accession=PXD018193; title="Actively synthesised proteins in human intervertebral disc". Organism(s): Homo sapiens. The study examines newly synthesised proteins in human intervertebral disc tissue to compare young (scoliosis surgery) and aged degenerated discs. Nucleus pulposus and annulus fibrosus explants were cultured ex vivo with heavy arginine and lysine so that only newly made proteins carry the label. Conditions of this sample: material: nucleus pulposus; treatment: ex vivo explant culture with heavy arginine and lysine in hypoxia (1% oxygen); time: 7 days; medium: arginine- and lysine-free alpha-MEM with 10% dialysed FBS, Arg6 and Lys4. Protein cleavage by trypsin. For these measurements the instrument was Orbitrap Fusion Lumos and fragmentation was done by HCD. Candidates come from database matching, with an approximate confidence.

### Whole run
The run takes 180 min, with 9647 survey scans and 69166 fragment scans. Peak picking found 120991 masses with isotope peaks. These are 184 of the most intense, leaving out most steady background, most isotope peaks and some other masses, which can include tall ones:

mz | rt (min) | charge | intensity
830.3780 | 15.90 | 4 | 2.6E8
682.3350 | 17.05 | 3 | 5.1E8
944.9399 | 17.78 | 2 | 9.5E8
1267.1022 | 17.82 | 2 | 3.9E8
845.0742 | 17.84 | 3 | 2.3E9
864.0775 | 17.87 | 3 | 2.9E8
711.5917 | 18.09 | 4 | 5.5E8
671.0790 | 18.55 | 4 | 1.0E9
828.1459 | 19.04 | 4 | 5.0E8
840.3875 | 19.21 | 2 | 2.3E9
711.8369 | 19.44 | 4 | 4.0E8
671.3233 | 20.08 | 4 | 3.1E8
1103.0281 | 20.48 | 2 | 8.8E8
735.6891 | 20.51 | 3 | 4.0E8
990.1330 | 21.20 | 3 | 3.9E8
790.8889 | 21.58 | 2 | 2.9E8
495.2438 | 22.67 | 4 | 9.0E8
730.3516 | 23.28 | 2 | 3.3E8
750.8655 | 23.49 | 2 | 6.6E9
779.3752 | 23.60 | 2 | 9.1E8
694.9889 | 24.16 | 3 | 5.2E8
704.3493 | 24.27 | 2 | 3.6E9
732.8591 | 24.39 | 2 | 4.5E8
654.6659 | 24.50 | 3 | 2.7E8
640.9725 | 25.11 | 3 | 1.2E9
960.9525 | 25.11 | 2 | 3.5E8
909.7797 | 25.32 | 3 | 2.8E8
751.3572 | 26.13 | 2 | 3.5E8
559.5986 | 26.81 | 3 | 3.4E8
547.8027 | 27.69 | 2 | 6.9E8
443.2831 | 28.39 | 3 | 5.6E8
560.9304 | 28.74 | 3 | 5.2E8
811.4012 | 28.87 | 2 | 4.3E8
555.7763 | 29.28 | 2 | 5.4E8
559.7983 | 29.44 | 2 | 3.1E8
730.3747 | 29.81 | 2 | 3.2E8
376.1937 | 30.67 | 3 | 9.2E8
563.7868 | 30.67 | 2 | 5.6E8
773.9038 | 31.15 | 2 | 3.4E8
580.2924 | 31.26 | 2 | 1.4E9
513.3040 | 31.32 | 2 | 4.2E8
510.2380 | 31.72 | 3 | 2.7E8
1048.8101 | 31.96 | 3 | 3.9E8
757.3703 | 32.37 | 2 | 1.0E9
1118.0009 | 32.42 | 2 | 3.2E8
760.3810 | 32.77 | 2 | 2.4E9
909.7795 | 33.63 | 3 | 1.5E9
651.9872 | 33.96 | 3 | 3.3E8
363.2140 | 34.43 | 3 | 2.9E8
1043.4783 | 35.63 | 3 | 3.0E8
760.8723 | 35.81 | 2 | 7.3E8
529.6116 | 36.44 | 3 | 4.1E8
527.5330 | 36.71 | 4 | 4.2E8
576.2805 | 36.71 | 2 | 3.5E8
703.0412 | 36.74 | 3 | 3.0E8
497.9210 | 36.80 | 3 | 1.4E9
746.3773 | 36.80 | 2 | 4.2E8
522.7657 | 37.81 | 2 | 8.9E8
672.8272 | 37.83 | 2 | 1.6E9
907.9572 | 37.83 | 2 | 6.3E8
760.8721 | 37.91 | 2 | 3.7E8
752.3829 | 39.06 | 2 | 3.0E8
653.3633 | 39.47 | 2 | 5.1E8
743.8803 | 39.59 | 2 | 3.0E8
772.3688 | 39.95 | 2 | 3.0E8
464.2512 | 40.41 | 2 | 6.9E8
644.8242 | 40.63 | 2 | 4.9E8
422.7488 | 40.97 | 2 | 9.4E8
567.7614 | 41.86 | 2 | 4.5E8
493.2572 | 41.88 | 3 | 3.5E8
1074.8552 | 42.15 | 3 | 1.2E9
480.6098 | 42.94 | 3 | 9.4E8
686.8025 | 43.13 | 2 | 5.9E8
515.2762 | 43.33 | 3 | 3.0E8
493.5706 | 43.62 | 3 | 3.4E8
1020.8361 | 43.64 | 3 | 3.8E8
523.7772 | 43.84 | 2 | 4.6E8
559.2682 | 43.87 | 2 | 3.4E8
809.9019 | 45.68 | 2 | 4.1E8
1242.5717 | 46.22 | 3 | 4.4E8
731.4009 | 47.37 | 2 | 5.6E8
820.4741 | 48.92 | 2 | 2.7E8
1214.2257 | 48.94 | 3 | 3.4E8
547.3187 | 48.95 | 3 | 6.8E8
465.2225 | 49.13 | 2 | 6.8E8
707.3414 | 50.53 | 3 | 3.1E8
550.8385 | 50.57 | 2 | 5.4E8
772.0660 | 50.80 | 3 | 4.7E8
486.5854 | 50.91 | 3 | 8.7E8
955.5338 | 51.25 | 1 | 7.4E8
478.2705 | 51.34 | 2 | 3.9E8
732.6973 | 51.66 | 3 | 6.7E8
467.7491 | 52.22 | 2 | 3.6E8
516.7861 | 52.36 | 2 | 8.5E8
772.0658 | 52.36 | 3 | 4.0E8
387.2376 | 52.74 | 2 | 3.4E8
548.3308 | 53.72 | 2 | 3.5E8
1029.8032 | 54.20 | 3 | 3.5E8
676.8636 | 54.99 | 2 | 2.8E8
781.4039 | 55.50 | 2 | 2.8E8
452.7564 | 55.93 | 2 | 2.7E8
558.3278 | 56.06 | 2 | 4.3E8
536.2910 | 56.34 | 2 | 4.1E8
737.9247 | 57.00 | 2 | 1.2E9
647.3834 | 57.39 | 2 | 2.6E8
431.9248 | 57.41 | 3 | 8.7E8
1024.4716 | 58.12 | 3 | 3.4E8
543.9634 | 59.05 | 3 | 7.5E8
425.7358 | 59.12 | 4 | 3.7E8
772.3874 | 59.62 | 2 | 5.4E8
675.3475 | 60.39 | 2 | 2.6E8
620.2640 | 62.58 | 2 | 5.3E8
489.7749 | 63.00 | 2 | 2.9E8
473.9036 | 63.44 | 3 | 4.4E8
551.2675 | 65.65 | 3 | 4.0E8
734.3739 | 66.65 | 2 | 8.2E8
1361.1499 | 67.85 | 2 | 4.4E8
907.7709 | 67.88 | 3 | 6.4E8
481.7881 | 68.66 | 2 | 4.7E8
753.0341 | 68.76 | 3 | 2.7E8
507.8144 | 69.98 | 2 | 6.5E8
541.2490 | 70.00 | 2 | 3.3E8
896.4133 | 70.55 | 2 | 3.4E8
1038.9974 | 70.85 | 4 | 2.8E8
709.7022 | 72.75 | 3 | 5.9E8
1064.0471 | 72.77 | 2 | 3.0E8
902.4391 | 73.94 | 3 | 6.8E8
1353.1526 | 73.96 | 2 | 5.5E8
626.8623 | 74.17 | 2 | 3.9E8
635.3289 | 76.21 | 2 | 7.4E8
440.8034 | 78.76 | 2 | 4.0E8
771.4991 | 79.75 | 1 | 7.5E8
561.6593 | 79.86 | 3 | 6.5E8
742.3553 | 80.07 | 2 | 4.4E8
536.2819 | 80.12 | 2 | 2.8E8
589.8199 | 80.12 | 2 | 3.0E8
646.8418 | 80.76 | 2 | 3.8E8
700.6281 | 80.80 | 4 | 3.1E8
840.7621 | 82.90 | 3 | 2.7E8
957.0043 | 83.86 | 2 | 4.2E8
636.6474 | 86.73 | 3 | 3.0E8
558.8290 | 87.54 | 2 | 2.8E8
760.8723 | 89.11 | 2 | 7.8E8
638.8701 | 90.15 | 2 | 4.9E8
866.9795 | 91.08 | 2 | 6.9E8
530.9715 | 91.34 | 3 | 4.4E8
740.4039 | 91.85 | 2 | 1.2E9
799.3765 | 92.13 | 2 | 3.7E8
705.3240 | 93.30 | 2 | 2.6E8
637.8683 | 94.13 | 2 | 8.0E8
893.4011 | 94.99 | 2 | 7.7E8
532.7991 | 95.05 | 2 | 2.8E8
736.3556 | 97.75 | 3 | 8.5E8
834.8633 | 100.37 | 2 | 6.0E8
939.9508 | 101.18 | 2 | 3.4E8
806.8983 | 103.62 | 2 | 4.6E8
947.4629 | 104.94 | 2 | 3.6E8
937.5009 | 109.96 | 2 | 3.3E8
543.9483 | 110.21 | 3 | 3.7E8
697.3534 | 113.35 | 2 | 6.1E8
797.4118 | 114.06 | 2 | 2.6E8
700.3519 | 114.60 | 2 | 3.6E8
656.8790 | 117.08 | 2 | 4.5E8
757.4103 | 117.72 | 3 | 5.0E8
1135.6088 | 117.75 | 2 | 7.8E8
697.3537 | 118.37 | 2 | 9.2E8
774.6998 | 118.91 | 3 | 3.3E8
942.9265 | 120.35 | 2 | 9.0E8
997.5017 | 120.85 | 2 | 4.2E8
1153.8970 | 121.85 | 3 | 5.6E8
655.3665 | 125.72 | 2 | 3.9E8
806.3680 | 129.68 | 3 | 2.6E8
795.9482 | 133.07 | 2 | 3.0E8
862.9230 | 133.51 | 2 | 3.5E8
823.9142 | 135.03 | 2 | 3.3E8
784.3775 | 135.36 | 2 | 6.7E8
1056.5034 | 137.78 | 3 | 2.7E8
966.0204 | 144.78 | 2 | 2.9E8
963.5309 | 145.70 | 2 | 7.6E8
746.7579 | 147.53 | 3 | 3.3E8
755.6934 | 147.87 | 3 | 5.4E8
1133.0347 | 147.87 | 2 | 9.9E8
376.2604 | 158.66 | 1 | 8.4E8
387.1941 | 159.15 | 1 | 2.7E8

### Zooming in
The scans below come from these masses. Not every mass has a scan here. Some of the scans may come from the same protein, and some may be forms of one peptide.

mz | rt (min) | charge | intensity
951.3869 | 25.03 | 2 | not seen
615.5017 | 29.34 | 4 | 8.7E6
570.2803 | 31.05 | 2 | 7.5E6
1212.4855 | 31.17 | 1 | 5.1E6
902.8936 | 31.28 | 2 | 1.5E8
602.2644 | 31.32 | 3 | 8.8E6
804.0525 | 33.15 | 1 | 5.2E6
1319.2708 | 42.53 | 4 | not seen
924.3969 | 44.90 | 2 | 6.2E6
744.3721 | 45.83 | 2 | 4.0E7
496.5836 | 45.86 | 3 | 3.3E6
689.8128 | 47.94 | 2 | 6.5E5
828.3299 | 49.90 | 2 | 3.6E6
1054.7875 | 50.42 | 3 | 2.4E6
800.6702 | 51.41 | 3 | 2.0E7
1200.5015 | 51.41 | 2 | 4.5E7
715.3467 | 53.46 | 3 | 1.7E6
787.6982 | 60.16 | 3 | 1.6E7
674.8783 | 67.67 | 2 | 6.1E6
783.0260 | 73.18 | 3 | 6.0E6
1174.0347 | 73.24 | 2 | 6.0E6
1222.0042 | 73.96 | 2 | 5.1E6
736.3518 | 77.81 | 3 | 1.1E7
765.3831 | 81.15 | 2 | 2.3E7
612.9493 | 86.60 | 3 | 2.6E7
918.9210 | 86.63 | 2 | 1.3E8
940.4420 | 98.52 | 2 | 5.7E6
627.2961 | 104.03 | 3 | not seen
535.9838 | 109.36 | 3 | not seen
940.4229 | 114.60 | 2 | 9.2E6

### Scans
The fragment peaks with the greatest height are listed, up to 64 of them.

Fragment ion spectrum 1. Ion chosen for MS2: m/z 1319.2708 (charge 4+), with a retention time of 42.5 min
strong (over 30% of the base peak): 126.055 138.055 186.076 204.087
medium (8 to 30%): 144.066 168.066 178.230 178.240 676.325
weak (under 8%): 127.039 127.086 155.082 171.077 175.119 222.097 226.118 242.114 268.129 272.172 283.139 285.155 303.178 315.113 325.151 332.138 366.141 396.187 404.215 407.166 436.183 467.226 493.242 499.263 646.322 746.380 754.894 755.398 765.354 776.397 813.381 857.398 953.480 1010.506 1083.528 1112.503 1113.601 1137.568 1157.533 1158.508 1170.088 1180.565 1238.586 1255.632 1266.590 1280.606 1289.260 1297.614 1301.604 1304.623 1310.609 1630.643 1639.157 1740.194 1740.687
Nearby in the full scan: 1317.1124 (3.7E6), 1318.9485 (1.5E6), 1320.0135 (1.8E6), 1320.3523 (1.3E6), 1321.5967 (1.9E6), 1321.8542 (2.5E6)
Assignment: unassigned

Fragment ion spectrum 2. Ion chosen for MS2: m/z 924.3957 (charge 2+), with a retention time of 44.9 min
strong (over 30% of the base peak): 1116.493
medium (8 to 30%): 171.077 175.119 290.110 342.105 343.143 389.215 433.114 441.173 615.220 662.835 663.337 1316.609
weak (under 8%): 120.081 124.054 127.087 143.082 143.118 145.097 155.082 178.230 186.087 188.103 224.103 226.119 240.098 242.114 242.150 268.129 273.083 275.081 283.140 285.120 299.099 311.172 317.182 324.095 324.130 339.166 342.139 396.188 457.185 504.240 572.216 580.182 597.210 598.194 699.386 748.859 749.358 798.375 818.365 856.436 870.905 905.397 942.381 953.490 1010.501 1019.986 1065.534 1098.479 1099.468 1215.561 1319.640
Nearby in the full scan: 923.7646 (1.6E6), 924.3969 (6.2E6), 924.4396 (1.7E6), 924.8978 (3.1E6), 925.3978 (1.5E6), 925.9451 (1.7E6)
Assignment: (carb)-DNC(cam)VTVPNSGQEDVDR
Estimated probability: 0.90
Source protein: Cartilage oligomeric matrix protein (COMP, P49747)
Annotated peaks: 175.119: y1, 186.087: int. GQ, 273.083: b2, 275.081: int. NC(cam), 311.172: int. VPN, 389.215: y3, 433.114: b3, 504.240: y4, 615.220: b5-H2O, 818.365: y7, 905.397: y8, 1098.479: y10-H2O, 1099.468: y10-NH3, 1116.493: y10, 1215.561: y11, 1316.609: y12

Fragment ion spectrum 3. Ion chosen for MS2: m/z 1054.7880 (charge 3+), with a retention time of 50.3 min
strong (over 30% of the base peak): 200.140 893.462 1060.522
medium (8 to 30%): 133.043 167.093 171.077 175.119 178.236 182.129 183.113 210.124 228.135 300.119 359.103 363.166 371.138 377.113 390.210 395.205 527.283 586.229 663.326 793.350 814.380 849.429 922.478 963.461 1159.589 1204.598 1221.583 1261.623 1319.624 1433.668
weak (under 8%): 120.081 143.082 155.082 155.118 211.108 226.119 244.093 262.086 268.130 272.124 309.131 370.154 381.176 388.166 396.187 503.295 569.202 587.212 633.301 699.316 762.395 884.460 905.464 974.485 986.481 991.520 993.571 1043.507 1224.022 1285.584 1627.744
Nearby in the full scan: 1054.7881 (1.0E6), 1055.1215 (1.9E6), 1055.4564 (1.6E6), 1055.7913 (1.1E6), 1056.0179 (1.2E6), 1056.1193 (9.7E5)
Assignment: QVC(cam)TDINEC(cam)ETGQH(cam)NC(cam)VPNSVC(cam)INTR
Estimated probability: 0.90
Source protein: Cartilage oligomeric matrix protein (COMP, P49747)
Annotated peaks: 133.043: imm. C(cam), 175.119: y1, 200.140: a2, 210.124: b2-H2O, 211.108: b2-NH3, 228.135: b2, 244.093: int. NE, 262.086: int. C(cam)T, 309.131: int. H(cam)N, 359.103: int. C(cam)TD-H2O, 370.154: b3-H2O, 371.138: b3-NH3, 377.113: int. C(cam)TD, 388.166: b3, 390.210: y3, 503.295: y4, 586.229: b5-H2O, 587.212: b5-NH3, 663.326: y5, 699.316: b6-H2O, 762.395: y6, 814.380: y13++, 849.429: y7, 1060.522: y9, 1159.589: y10, 1319.624: y11, 1433.668: y12, 1627.744: y13

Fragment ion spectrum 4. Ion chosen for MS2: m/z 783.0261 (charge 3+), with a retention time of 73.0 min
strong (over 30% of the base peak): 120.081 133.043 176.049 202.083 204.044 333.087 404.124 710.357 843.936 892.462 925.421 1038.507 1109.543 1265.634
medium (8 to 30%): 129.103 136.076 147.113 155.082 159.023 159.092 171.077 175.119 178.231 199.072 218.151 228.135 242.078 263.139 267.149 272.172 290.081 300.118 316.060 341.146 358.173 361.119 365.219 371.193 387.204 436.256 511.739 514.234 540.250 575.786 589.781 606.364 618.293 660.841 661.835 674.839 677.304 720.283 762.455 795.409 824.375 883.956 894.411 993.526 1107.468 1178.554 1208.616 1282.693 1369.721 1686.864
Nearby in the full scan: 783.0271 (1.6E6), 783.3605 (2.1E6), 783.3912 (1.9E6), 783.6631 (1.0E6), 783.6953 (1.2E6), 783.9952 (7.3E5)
Assignment: (carb)-C(cam)EAC(cam)PPGYSGPTHQGVGLAFAK
Estimated probability: 0.90
Source protein: Cartilage oligomeric matrix protein (COMP, P49747)
Annotated peaks: 120.081: imm. F, 129.103: y1-H2O, 133.043: imm. C(cam), 136.076: imm. Y, 147.113: y1, 155.082: int. PG, 176.049: a1, 204.044: b1, 218.151: y2, 333.087: b2, 361.119: int. EAC(cam), 365.219: y3, 404.124: b3, 436.256: y4, 606.364: y6, 720.283: b13-H2O++, 762.455: y8, 795.409: y16++, 843.936: y17++, 883.956: y18-NH3++, 892.462: y18++, 1282.693: y13, 1369.721: y14, 1686.864: y17

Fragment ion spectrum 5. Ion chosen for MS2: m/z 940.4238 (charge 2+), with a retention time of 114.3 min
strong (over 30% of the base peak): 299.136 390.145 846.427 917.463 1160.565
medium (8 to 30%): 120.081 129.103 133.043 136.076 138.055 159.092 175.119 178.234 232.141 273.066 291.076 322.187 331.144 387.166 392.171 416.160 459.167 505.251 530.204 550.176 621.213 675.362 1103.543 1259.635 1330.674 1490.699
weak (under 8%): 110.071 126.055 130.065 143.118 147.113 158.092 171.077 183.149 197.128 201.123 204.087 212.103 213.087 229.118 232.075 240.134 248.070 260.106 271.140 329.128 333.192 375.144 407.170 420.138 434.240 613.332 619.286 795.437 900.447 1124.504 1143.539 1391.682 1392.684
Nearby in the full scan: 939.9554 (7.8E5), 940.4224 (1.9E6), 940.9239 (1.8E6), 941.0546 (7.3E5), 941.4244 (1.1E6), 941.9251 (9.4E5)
Assignment: (carb)-SC(cam)VC(cam)AVGWAGNGILC(cam)GR
Estimated probability: 0.90
Source protein: Cartilage oligomeric matrix protein (COMP, P49747)
Annotated peaks: 133.043: imm. C(cam), 158.092: y1-NH3, 159.092: imm. W, 175.119: y1, 232.075: int. C(cam)A, 232.141: y2, 260.106: int. C(cam)V, 273.066: b2-H2O, 291.076: b2, 331.144: int. VC(cam)A, 375.144: y3-NH3, 390.145: b3, 392.171: y3, 420.138: int. C(cam)VC(cam), 505.251: y4, 550.176: b4, 621.213: b5, 675.362: y6, 846.427: y8, 917.463: y9, 1103.543: y10, 1143.539: y11-NH3, 1160.565: y11, 1259.635: y12, 1330.674: y13, 1490.699: y14

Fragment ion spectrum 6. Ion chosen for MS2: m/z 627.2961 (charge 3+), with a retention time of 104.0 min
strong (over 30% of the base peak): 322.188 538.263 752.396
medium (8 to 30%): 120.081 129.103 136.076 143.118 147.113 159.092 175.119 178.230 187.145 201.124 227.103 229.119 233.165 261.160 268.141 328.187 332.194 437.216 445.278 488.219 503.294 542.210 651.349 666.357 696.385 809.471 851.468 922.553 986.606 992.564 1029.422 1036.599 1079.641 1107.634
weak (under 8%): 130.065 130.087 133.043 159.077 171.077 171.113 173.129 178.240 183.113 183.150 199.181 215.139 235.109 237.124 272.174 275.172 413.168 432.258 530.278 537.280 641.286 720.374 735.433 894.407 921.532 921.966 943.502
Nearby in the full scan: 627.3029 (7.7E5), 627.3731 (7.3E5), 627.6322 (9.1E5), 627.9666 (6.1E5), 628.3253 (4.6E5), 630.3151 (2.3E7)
Assignment: IDVC(cam)PEN(deam)AEVTLTDFR
Estimated probability: 0.95
Source protein: Cartilage oligomeric matrix protein (COMP, P49747) (or a close relative)
Annotated peaks: 120.081: imm. F, 133.043: imm. C(cam), 175.119: y1, 187.145: int. TL-CO, 201.124: a2, 215.139: int. TL, 227.103: int. PE, 229.119: b2, 322.188: y2, 328.187: b3, 413.168: int. PEN(deam)A, 437.216: y3, 488.219: b4, 538.263: y4, 542.210: int. PEN(deam)AE, 651.349: y5, 752.396: y6, 851.468: y7, 1029.422: b9

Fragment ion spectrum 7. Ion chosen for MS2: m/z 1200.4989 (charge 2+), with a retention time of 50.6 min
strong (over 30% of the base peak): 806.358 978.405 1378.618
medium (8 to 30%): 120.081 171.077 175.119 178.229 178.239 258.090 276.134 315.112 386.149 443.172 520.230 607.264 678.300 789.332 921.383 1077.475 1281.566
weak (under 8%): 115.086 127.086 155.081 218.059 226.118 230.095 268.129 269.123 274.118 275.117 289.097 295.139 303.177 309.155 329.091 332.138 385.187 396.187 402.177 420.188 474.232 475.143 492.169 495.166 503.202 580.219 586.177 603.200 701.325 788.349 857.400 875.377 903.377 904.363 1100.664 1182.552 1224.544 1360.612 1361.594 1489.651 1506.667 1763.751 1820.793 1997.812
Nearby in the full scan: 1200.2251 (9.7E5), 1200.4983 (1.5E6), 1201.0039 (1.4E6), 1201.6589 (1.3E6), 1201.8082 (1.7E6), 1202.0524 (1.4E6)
Assignment: GSFQC(cam)GPC(cam)QPGFVGDQASGC(cam)QR
Estimated probability: 0.99
Source protein: Cartilage oligomeric matrix protein (COMP, P49747)
Annotated peaks: 120.081: imm. F, 127.086: int. GP-CO, 155.081: int. GP, 175.119: y1, 218.059: int. C(cam)G, 226.118: int. QP, 230.095: int. PC(cam)-CO, 258.090: int. PC(cam), 274.118: b3-H2O, 276.134: int. FQ, 289.097: int. QC(cam), 303.177: y2, 315.112: int. C(cam)GP, 386.149: int. PC(cam)Q, 402.177: b4-H2O, 420.188: b4, 443.172: int. QC(cam)GP, 475.143: int. C(cam)GPC(cam), 503.202: y4-NH3, 520.230: y4, 580.219: b5, 607.264: y5, 678.300: y6, 788.349: y7-H2O, 789.332: y7-NH3, 806.358: y7, 903.377: y8-H2O, 904.363: y8-NH3, 921.383: y8, 978.405: y9, 1077.475: y10, 1224.544: y11, 1281.566: y12, 1360.612: y13-H2O, 1361.594: y13-NH3, 1378.618: y13, 1489.651: y14-NH3, 1506.667: y14, 1763.751: y16, 1820.793: y17

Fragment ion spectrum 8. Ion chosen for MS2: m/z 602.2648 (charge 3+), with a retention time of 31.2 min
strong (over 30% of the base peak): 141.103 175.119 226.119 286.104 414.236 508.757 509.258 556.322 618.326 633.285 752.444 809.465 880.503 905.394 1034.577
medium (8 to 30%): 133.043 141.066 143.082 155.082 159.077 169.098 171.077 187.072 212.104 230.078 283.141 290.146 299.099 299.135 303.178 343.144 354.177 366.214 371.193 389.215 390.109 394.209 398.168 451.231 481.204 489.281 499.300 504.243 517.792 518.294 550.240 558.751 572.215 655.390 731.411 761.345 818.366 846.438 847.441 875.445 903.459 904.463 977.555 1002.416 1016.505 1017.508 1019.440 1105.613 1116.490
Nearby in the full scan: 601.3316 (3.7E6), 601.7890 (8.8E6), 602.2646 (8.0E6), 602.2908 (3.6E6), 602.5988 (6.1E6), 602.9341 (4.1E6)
Compared with scan 2, the neutral mass is about 43.00 Da lighter. Shared peaks include scan 2's y1, y3, y4, y7, y8 and y10. Moved by the same mass: scan 2's b2 to 230.078, b3 to 390.109.
Assignment: DNC(cam)VTVPNSGQEDVDR
Estimated probability: 0.99
Source protein: Cartilage oligomeric matrix protein (COMP, P49747)
Annotated peaks: 133.043: imm. C(cam), 175.119: y1, 230.078: b2, 290.146: y2, 299.135: int. PNS, 389.215: y3, 390.109: b3, 504.243: y4, 550.240: y10-NH3++, 558.751: y10++, 572.215: b5-H2O, 633.285: y5, 761.345: y6, 818.366: y7, 905.394: y8, 1002.416: y9-NH3, 1019.440: y9, 1116.490: y10

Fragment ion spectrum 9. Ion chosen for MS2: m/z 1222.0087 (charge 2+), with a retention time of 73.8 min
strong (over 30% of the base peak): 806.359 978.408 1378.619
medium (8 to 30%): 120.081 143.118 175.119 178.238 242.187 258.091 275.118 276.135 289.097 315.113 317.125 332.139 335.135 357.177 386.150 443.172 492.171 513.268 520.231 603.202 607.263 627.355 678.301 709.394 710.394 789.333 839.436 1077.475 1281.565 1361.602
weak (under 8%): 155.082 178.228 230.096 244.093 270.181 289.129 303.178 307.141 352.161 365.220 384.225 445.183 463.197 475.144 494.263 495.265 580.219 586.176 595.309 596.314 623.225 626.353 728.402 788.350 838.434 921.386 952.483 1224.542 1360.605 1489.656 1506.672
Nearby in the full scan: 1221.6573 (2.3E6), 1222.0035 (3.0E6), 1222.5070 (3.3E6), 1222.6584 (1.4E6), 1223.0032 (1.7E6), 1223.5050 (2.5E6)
Relative to scan 7, the neutral mass is about 43.02 Da heavier. Recurring here: scan 7's y7, y8, y9, y10, y11, y12, y13 and y14. Moved by the same mass: scan 7's b4 to 463.197, b5 to 623.225.
Assignment: (carb)-GSFQC(cam)GPC(cam)QPGFVGDQASGC(cam)QR
Estimated probability: 0.85
Source protein: Cartilage oligomeric matrix protein (COMP, P49747)
Annotated peaks: 120.081: imm. F, 155.082: int. GP, 175.119: y1, 230.096: int. PC(cam)-CO, 244.093: int. DQ, 258.091: int. PC(cam), 276.135: int. FQ, 289.097: int. QC(cam), 303.178: y2, 307.141: a3, 315.113: int. C(cam)GP, 317.125: b3-H2O, 335.135: b3, 386.150: int. PC(cam)Q, 443.172: int. QC(cam)GP, 445.183: b4-H2O, 463.197: b4, 475.144: int. C(cam)GPC(cam), 520.231: y4, 607.263: y5, 623.225: b5, 678.301: y6, 788.350: y7-H2O, 789.333: y7-NH3, 806.359: y7, 921.386: y8, 978.408: y9, 1077.475: y10, 1224.542: y11, 1281.565: y12, 1360.605: y13-H2O, 1361.602: y13-NH3, 1378.619: y13, 1489.656: y14-NH3, 1506.672: y14

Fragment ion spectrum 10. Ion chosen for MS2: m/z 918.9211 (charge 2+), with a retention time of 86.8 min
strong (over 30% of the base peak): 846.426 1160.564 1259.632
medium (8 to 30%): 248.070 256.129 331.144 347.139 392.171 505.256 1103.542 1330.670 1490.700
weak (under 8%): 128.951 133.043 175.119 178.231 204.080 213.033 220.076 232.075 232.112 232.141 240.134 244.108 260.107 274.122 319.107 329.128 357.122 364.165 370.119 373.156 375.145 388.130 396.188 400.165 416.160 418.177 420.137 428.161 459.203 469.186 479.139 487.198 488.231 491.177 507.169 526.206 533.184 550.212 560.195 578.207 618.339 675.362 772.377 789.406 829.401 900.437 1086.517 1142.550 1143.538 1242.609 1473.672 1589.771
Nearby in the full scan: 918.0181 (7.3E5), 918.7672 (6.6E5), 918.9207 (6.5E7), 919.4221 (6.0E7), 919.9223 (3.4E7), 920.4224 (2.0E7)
Compared with scan 5, this peptide measures about 43.01 Da lighter. Recurring here: scan 5's y4, y6, y8, y10, y11, y12, y13 and y14. Shifted by that mass: that scan's b2 to 248.070, b3 to 347.139, b4 to 507.169, b5 to 578.207.
Assignment: SC(cam)VC(cam)AVGWAGNGILC(cam)GR
Estimated probability: 0.99
Source protein: Cartilage oligomeric matrix protein (COMP, P49747)
Annotated peaks: 133.043: imm. C(cam), 175.119: y1, 204.080: int. C(cam)A-CO, 220.076: a2, 232.075: int. C(cam)A, 232.112: int. C(cam)V-CO, 232.141: y2, 244.108: int. GW, 248.070: b2, 260.107: int. C(cam)V, 274.122: int. LC(cam), 329.128: b3-H2O, 331.144: int. VC(cam)A, 347.139: b3, 375.145: y3-NH3, 392.171: y3, 420.137: int. C(cam)VC(cam), 488.231: y4-NH3, 491.177: int. C(cam)VC(cam)A, 505.256: y4, 507.169: b4, 550.212: a5, 560.195: b5-H2O, 578.207: b5, 618.339: y5, 675.362: y6, 772.377: y7-NH3, 789.406: y7, 829.401: y8-NH3, 846.426: y8, 900.437: y9-NH3, 1086.517: y10-NH3, 1103.542: y10, 1143.538: y11-NH3, 1160.564: y11, 1242.609: y12-NH3, 1259.632: y12, 1330.670: y13, 1473.672: y14-NH3, 1490.700: y14, 1589.771: y15

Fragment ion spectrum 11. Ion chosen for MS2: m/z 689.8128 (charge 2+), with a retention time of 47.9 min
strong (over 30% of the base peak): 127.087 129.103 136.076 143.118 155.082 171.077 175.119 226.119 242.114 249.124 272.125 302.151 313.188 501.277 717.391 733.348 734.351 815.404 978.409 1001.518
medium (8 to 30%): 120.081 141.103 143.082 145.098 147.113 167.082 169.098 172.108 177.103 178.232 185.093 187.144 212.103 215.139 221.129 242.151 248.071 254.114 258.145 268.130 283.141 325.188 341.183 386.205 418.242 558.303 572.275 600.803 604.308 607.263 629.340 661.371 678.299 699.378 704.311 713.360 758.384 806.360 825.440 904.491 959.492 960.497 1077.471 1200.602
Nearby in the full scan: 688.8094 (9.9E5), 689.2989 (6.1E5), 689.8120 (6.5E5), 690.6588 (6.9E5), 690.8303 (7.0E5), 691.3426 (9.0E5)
Compared with scan 7, the neutral mass is about 1021.37 Da lighter. Shared peaks include scan 7's y1, y5, y6, y7, y9 and y10.
Assignment: PGFVGDQASGC(cam)QR
Estimated probability: 0.99
Source protein: Cartilage oligomeric matrix protein (COMP, P49747)
Annotated peaks: 120.081: imm. F, 127.087: a2, 155.082: b2, 175.119: y1, 272.125: int. VGD, 302.151: b3, 607.263: y5, 678.299: y6, 806.360: y7, 978.409: y9, 1077.471: y10

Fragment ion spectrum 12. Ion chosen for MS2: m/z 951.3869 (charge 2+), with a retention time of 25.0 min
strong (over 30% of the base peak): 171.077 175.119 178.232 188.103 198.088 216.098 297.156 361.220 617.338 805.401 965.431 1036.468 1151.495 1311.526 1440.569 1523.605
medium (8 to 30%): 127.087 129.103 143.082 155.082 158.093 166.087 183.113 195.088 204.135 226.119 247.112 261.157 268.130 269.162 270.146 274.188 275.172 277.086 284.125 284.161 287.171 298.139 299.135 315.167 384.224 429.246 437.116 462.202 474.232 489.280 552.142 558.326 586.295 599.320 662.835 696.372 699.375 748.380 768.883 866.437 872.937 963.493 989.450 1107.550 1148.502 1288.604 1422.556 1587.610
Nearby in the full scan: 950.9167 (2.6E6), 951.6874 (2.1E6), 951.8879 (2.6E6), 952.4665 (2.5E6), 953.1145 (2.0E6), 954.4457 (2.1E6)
Assignment: NTVM(ox)EC(cam)DAC(cam)GMQQSVR
Estimated probability: 0.99
Source protein: Cartilage oligomeric matrix protein (COMP, P49747)
Annotated peaks: 158.093: y1-NH3, 175.119: y1, 188.103: a2, 198.088: b2-H2O, 216.098: b2, 247.112: int. VM(ox), 274.188: y2, 277.086: int. M(ox)E, 287.171: a3, 297.156: b3-H2O, 298.139: b3-NH3, 315.167: b3, 361.220: y3, 437.116: int. M(ox)EC(cam), 462.202: b4, 489.280: y4, 552.142: int. M(ox)EC(cam)D, 617.338: y5, 748.380: y6, 805.401: y7, 965.431: y8, 1036.468: y9, 1151.495: y10, 1311.526: y11, 1422.556: y12-H2O, 1440.569: y12, 1523.605: y13-CH4SO, 1587.610: y13

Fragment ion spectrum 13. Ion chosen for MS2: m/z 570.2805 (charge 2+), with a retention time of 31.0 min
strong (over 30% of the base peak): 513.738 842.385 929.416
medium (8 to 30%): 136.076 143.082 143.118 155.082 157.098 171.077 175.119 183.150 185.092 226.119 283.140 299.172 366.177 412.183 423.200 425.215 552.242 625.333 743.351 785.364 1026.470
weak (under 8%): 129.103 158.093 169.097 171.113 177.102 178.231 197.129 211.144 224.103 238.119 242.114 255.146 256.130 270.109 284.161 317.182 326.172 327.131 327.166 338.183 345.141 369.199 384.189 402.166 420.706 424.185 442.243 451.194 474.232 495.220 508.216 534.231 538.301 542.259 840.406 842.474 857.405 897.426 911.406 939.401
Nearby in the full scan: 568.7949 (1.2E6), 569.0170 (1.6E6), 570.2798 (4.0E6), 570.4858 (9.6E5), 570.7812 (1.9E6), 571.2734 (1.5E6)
Assignment: LPSGC(cam)SLSYR
Estimated probability: 0.99
Source protein: Extracellular matrix protein 2 (ECM2, O94769)
Annotated peaks: 136.076: imm. Y, 157.098: int. PS-CO, 158.093: y1-NH3, 175.119: y1, 183.150: a2, 185.092: int. PS, 211.144: b2, 224.103: int. PSG-H2O, 242.114: int. PSG, 338.183: y2, 425.215: y3, 513.738: y9++, 538.301: y4, 625.333: y5, 785.364: y6, 842.385: y7, 911.406: y8-H2O, 929.416: y8, 1026.470: y9

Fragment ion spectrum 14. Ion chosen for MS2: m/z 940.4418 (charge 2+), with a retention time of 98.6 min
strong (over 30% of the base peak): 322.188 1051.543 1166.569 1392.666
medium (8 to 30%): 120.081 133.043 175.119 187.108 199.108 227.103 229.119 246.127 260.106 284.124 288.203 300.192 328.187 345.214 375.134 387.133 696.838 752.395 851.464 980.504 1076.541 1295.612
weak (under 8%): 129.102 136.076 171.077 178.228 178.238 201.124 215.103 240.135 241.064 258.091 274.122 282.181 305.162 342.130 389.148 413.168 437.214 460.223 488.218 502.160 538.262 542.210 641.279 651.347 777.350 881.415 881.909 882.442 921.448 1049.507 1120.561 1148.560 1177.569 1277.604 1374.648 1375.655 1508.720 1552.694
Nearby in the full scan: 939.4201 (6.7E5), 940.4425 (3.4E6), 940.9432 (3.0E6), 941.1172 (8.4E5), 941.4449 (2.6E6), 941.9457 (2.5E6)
Same neutral mass as scan 6, in a different charge state, but 5 min earlier. The peaks in common include scan 6's b4, y1, y2, y3, y4, y5, y6 and y7.
Assignment: IDVC(cam)PEN(deam)AEVTLTDFR
Estimated probability: 0.99
Source protein: Cartilage oligomeric matrix protein (COMP, P49747) (or a close relative)
Annotated peaks: 120.081: imm. F, 133.043: imm. C(cam), 175.119: y1, 187.108: int. DV-CO, 199.108: int. PE-CO, 201.124: a2, 215.103: int. DV, 227.103: int. PE, 229.119: b2, 258.091: int. C(cam)P, 260.106: int. VC(cam), 300.192: a3, 305.162: y2-NH3, 322.188: y2, 328.187: b3, 342.130: int. PEN(deam), 375.134: int. DVC(cam), 387.133: int. C(cam)PE, 413.168: int. PEN(deam)A, 437.214: y3, 460.223: a4, 488.218: b4, 502.160: int. C(cam)PEN(deam), 538.262: y4, 542.210: int. PEN(deam)AE, 641.279: int. PEN(deam)AEV, 651.347: y5, 696.838: y12++, 752.395: y6, 851.464: y7, 980.504: y8, 1051.543: y9, 1148.560: y10-H2O, 1166.569: y10, 1277.604: y11-H2O, 1295.612: y11, 1374.648: y12-H2O, 1375.655: y12-H2O 13C, 1392.666: y12, 1552.694: y13

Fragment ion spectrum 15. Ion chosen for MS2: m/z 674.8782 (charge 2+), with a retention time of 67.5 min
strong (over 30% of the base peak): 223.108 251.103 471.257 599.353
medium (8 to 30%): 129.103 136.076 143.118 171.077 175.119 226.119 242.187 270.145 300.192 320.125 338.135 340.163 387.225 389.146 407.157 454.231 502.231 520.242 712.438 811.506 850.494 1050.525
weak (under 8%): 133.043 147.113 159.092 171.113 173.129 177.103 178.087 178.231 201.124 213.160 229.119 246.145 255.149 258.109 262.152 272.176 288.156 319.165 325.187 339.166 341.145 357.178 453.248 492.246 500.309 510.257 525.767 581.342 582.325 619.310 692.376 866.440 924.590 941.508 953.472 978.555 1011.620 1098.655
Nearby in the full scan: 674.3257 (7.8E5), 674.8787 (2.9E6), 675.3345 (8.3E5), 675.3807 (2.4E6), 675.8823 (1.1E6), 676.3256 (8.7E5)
Assignment: SYSSIVLKPQNI
Estimated probability: 0.99
Source protein: Extracellular matrix protein 2 (ECM2, O94769)
Annotated peaks: 136.076: imm. Y, 173.129: int. SI-CO, 201.124: int. SI, 213.160: int. IV, 223.108: a2, 226.119: int. PQ, 229.119: y2-NH3, 242.187: int. LK, 246.145: y2, 251.103: b2, 270.145: int. SSI-H2O, 288.156: int. SSI, 300.192: int. SIV, 320.125: b3-H2O, 338.135: b3, 340.163: int. PQN, 357.178: y3-NH3, 387.225: int. SSIV, 407.157: b4-H2O, 453.248: y4-H2O, 454.231: y4-NH3, 471.257: y4, 520.242: b5-H2O, 582.325: y5-NH3, 599.353: y5, 619.310: b6-H2O, 712.438: y6, 811.506: y7, 924.590: y8, 1011.620: y9, 1098.655: y10

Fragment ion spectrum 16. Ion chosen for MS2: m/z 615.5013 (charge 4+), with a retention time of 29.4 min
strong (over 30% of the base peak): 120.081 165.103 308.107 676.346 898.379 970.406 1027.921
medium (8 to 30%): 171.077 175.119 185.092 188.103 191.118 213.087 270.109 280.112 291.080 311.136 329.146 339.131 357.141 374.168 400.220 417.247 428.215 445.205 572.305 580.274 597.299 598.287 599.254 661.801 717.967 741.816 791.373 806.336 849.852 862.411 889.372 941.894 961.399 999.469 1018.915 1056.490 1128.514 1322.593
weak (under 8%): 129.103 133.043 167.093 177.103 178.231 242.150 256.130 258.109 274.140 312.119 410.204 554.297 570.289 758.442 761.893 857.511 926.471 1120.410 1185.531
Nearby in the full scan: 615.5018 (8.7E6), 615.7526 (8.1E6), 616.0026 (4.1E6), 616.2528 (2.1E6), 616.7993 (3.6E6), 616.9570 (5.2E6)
Assignment: FC(cam)PDGSPSEC(cam)H(cam)EHADC(cam)VLER
Estimated probability: 0.40
Close rivals: FC(cam)PDGSPSEC(cam)HEH(cam)ADC(cam)VLER (0.30); FC(cam)PDGSPSEC(cam)HE(cam)HADC(cam)VLER (0.05)
The fragments leave the site open.
Source protein: Cartilage oligomeric matrix protein (COMP, P49747), if the peptide is right
Annotated peaks (top candidate): 120.081: imm. F, 133.043: imm. C(cam), 175.119: y1, 185.092: int. SP, 213.087: int. PD, 270.109: int. PDG, 280.112: a2, 308.107: b2, 329.146: int. GSPS, 357.141: int. PDGS, 400.220: y3-NH3, 417.247: y3, 599.254: y14+++, 661.801: y10++, 676.346: y5, 717.967: y18+++, 741.816: y11++, 791.373: y6, 806.336: y12++, 849.852: y13++, 862.411: y7, 889.372: y14-H2O++, 898.379: y14++, 941.894: y15++, 961.399: y16-H2O++, 970.406: y16++, 999.469: y8, 1018.915: y17-H2O++, 1027.921: y17++, 1128.514: y9, 1322.593: y10

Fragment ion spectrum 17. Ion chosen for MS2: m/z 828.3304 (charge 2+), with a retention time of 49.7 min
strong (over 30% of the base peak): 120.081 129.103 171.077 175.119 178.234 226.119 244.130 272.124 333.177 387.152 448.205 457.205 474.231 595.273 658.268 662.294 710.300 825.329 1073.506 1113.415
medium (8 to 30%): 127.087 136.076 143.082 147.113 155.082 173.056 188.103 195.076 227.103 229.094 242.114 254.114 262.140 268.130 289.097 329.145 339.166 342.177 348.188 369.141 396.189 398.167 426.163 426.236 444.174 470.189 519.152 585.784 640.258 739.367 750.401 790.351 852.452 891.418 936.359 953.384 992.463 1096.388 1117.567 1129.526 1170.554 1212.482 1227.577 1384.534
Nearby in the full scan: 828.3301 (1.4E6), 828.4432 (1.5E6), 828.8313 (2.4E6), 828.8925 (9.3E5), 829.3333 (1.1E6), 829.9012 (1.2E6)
Assignment: DGVGDVC(cam)QDDFDADK
Estimated probability: 0.99
Source protein: Cartilage oligomeric matrix protein (COMP, P49747)
Annotated peaks: 120.081: imm. F, 129.103: y1-H2O, 147.113: y1, 173.056: b2, 244.130: a3, 254.114: b3-H2O, 262.140: y2, 272.124: b3, 329.145: b4, 333.177: y3, 426.163: b5-H2O, 444.174: b5, 448.205: y4, 519.152: int. C(cam)QDD, 595.273: y5, 710.300: y6, 825.329: y7, 936.359: y8-NH3, 953.384: y8, 1096.388: y9-NH3, 1113.415: y9, 1212.482: y10, 1384.534: y12

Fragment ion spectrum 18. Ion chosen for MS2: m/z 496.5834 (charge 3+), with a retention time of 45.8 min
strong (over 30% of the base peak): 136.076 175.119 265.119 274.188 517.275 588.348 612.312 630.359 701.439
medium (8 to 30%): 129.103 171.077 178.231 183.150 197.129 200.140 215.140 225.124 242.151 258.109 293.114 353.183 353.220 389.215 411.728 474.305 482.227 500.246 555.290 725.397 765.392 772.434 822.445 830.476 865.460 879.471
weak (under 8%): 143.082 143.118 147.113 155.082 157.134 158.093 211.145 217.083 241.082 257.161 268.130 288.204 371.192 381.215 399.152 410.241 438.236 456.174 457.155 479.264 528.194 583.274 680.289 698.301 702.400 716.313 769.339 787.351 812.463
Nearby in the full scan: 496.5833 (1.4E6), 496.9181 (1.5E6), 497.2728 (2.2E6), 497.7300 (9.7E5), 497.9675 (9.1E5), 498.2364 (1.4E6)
Assignment: ELQETN(deam)AALQDVR
Estimated probability: 0.98
Source protein: Cartilage oligomeric matrix protein (COMP, P49747)
Annotated peaks: 158.093: y1-NH3, 175.119: y1, 215.140: a2, 225.124: b2-H2O, 257.161: y2-NH3, 258.109: int. N(deam)AA, 274.188: y2, 353.183: b3-H2O, 371.192: b3, 389.215: y3, 482.227: b4-H2O, 500.246: y4-NH3, 517.275: y4, 583.274: b5-H2O, 630.359: y5, 698.301: b6-H2O, 716.313: b6, 769.339: b7-H2O, 772.434: y7, 787.351: b7

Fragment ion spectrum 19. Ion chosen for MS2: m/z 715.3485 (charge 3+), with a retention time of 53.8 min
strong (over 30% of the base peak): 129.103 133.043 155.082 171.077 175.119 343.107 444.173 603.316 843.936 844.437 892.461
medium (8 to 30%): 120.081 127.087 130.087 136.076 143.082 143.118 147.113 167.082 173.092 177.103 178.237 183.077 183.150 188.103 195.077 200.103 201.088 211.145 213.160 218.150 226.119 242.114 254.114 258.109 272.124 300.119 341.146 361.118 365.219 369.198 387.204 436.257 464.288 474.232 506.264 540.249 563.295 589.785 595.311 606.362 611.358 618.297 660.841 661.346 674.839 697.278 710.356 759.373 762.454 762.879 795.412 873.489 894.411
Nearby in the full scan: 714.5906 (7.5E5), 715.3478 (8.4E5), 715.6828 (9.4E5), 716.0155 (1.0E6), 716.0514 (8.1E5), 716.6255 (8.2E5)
Against scan 4, the neutral mass is about 203.03 Da lighter. The peaks in common include that scan's y2, y3, y4, y6, y8, y16++, y17++ and y18++. Shifted by that mass: scan 4's b3 to 201.088 (b2 here).
Assignment: EAC(cam)PPGYSGPTHQGVGLAFAK
Estimated probability: 0.99
Source protein: Cartilage oligomeric matrix protein (COMP, P49747)
Annotated peaks: 120.081: imm. F, 129.103: y1-H2O, 130.087: y1-NH3, 133.043: imm. C(cam), 136.076: imm. Y, 147.113: y1, 173.092: a2, 183.077: b2-H2O, 201.088: b2, 218.150: y2, 242.114: int. SGP, 343.107: b3-H2O, 361.118: b3, 365.219: y3, 436.257: y4, 595.311: y18+++, 606.362: y6, 762.454: y8, 795.412: y16++, 843.936: y17++, 844.437: y17++ 13C, 873.489: y9-NH3, 892.461: y18++

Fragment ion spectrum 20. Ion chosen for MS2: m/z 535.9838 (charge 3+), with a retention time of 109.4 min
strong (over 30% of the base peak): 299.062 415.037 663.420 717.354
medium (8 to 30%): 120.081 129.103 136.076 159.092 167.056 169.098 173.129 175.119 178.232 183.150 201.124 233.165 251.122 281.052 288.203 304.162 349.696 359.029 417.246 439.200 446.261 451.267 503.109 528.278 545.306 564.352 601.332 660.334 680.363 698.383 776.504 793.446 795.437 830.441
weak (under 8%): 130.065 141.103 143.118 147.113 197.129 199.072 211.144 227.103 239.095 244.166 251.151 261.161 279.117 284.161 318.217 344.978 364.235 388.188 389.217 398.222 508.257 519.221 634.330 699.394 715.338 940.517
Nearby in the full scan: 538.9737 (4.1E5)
Assignment: SLLHLVLLGN(deam)QIER
Estimated probability: 0.98
Source protein: Extracellular matrix protein 2 (ECM2, O94769)
Annotated peaks: 173.129: a2, 175.119: y1, 201.124: b2, 304.162: y2, 364.235: int. LLH, 417.246: y3, 451.267: b4, 528.278: y4-NH3, 545.306: y4, 564.352: b5, 660.334: y5, 663.420: b6, 717.354: y6, 776.504: b7, 830.441: y7

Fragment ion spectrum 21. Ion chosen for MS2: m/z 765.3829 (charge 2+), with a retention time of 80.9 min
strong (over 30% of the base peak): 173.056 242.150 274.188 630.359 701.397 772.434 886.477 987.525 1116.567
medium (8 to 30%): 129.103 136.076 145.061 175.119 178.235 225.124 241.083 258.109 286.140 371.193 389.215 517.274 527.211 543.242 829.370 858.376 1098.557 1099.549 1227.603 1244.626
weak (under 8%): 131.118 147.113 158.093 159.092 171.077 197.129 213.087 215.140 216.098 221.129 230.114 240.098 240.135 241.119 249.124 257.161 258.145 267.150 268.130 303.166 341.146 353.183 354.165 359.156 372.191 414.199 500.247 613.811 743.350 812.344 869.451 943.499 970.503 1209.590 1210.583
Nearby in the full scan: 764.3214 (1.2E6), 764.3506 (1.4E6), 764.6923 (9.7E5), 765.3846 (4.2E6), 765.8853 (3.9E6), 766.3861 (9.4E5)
Relative to scan 18, this peptide measures about 42.02 Da heavier. The peaks in common include that scan's y1, y2, y3, y4, y5 and y7. Moved by the same mass: that scan's b7 to 829.370.
Assignment: (carb)-ELQETNAALQDVR
Estimated probability: 0.90
Source protein: Cartilage oligomeric matrix protein (COMP, P49747)
Annotated peaks: 145.061: a1, 158.093: y1-NH3, 173.056: b1, 175.119: y1, 216.098: int. TN, 230.114: int. QE-CO, 240.098: int. QE-H2O, 242.150: int. LQ, 257.161: y2-NH3, 258.109: int. QE, 258.145: a2, 268.130: b2-H2O, 274.188: y2, 286.140: b2, 341.146: int. QET-H2O, 353.183: int. LQE-H2O, 359.156: int. QET, 371.193: int. LQE, 372.191: y3-NH3, 389.215: y3, 414.199: b3, 500.247: y4-NH3, 517.274: y4, 543.242: b4, 613.811: y11-H2O++, 630.359: y5, 701.397: y6, 772.434: y7, 812.344: b7-NH3, 829.370: b7, 869.451: y8-NH3, 886.477: y8, 970.503: y9-NH3, 987.525: y9, 1098.557: y10-H2O, 1099.549: y10-NH3, 1116.567: y10, 1227.603: y11-NH3, 1244.626: y11

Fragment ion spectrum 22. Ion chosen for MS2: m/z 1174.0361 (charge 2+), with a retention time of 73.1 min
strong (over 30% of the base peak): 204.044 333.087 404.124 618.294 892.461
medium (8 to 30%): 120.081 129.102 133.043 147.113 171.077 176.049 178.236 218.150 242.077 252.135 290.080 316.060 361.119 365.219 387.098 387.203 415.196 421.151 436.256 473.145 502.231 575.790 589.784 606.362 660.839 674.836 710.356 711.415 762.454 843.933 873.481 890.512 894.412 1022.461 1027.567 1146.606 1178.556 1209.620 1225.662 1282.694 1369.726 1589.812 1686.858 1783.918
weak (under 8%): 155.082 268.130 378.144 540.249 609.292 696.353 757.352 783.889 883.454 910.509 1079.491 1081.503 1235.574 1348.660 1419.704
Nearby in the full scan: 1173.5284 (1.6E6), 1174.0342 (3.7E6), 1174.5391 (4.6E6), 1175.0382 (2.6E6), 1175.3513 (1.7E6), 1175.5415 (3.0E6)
The same neutral mass as scan 4, at another charge and at about the same time. The peaks in common include scan 4's y4, y6, y8, y13, y14, y17, y17++ and y18++.
Assignment: (carb)-C(cam)EAC(cam)PPGYSGPTHQGVGLAFAK
Estimated probability: 0.90
Source protein: Cartilage oligomeric matrix protein (COMP, P49747)
Annotated peaks: 120.081: imm. F, 129.102: y1-H2O, 133.043: imm. C(cam), 147.113: y1, 155.082: int. PG, 176.049: a1, 204.044: b1, 218.150: y2, 252.135: int. PPG, 333.087: b2, 361.119: int. EAC(cam), 365.219: y3, 404.124: b3, 415.196: int. PPGY, 436.256: y4, 502.231: int. PPGYS, 606.362: y6, 762.454: y8, 843.933: y17++, 873.481: y9-NH3, 883.454: y18-H2O++, 890.512: y9, 892.461: y18++, 1027.567: y10, 1225.662: y12, 1282.694: y13, 1369.726: y14, 1589.812: y16, 1686.858: y17, 1783.918: y18

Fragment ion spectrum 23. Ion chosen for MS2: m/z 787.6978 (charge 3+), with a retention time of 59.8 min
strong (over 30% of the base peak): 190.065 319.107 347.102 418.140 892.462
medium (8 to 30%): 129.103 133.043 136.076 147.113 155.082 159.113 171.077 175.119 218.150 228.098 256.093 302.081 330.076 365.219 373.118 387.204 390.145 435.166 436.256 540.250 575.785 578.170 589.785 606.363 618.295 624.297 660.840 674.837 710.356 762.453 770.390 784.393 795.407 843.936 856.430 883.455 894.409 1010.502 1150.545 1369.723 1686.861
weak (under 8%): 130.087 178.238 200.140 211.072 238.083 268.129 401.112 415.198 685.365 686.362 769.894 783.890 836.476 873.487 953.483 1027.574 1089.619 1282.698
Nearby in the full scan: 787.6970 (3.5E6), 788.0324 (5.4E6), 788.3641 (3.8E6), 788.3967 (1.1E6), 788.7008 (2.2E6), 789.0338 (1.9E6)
Against scan 22, this peptide measures about 14.01 Da heavier. Shared peaks include that scan's y6, y8, y10, y13, y14, y17, y17++ and y18++. Moved by the same mass: scan 22's b2 to 347.102, b3 to 418.140.
Assignment: (cam)-C(cam)EAC(cam)PPGYSGPTHQGVGLAFAK
Estimated probability: 0.80
Close rivals: C(cam)E(cam)AC(cam)PPGYSGPTHQGVGLAFAK (0.10)
The fragments leave the site open.
Source protein: Cartilage oligomeric matrix protein (COMP, P49747)
Annotated peaks (top candidate): 129.103: y1-H2O, 130.087: y1-NH3, 133.043: imm. C(cam), 136.076: imm. Y, 147.113: y1, 155.082: int. PG, 190.065: a1, 200.140: y2-H2O, 218.150: y2, 319.107: a2, 347.102: b2, 365.219: y3, 390.145: a3, 415.198: int. PPGY, 418.140: b3, 436.256: y4, 578.170: b4, 606.363: y6, 685.365: y14++, 762.453: y8, 795.407: y16++, 843.936: y17++, 873.487: y9-NH3, 883.455: y18-H2O++, 892.462: y18++, 1027.574: y10, 1282.698: y13, 1369.723: y14, 1686.861: y17

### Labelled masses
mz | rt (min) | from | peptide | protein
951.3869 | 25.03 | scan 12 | NTVM(ox)EC(cam)DAC(cam)GMQQSVR | COMP
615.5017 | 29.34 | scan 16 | FC(cam)PDGSPSEC(cam)H(cam)EHADC(cam)VLER (only a guess) | COMP, if the peptide is right
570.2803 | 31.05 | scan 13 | LPSGC(cam)SLSYR | ECM2
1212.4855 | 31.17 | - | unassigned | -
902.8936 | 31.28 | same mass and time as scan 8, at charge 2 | DNC(cam)VTVPNSGQEDVDR | COMP
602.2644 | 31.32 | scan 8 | DNC(cam)VTVPNSGQEDVDR | COMP
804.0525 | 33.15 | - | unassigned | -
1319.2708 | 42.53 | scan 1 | unassigned | -
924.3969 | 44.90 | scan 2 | (carb)-DNC(cam)VTVPNSGQEDVDR | COMP
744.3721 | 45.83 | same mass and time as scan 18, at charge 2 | ELQETN(deam)AALQDVR | COMP
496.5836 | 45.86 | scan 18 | ELQETN(deam)AALQDVR | COMP
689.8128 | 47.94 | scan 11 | PGFVGDQASGC(cam)QR | COMP
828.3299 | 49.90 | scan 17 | DGVGDVC(cam)QDDFDADK | COMP
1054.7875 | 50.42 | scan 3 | QVC(cam)TDINEC(cam)ETGQH(cam)NC(cam)VPNSVC(cam)INTR | COMP
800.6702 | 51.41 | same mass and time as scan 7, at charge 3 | GSFQC(cam)GPC(cam)QPGFVGDQASGC(cam)QR | COMP
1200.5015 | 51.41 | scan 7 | GSFQC(cam)GPC(cam)QPGFVGDQASGC(cam)QR | COMP
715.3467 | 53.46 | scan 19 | EAC(cam)PPGYSGPTHQGVGLAFAK | COMP
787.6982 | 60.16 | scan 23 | (cam)-C(cam)EAC(cam)PPGYSGPTHQGVGLAFAK (site uncertain) | COMP
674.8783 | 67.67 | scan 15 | SYSSIVLKPQNI | ECM2
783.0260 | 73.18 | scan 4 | (carb)-C(cam)EAC(cam)PPGYSGPTHQGVGLAFAK | COMP
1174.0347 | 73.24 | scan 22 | (carb)-C(cam)EAC(cam)PPGYSGPTHQGVGLAFAK | COMP
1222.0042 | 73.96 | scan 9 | (carb)-GSFQC(cam)GPC(cam)QPGFVGDQASGC(cam)QR | COMP
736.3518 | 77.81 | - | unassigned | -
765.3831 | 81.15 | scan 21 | (carb)-ELQETNAALQDVR | COMP
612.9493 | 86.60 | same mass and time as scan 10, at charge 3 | SC(cam)VC(cam)AVGWAGNGILC(cam)GR | COMP
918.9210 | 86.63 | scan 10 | SC(cam)VC(cam)AVGWAGNGILC(cam)GR | COMP
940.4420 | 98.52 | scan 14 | IDVC(cam)PEN(deam)AEVTLTDFR | COMP (or a close relative)
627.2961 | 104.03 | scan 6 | IDVC(cam)PEN(deam)AEVTLTDFR | COMP (or a close relative)
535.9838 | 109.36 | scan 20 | SLLHLVLLGN(deam)QIER | ECM2
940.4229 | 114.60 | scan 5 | (carb)-SC(cam)VC(cam)AVGWAGNGILC(cam)GR | COMP

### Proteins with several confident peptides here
- Scans 2, 3, 4, 5, 6, 7, 8, 9, 10, 11, 12, 14, 17, 18, 19, 21, 22 and 23: 11 peptides of Cartilage oligomeric matrix protein (COMP, P49747). These scans cover residues 37-49, 64-79, 151-172, 176-223, 252-268, 290-305, 498-512 and 517-532 of its 757 residues. 1 of the peptides could also come from a close relative. Scan 16 may belong here too.
- Scans 13, 15 and 20: 3 peptides of Extracellular matrix protein 2 (ECM2, O94769). These scans cover residues 316-325, 557-570 and 687-698 of its 699 residues.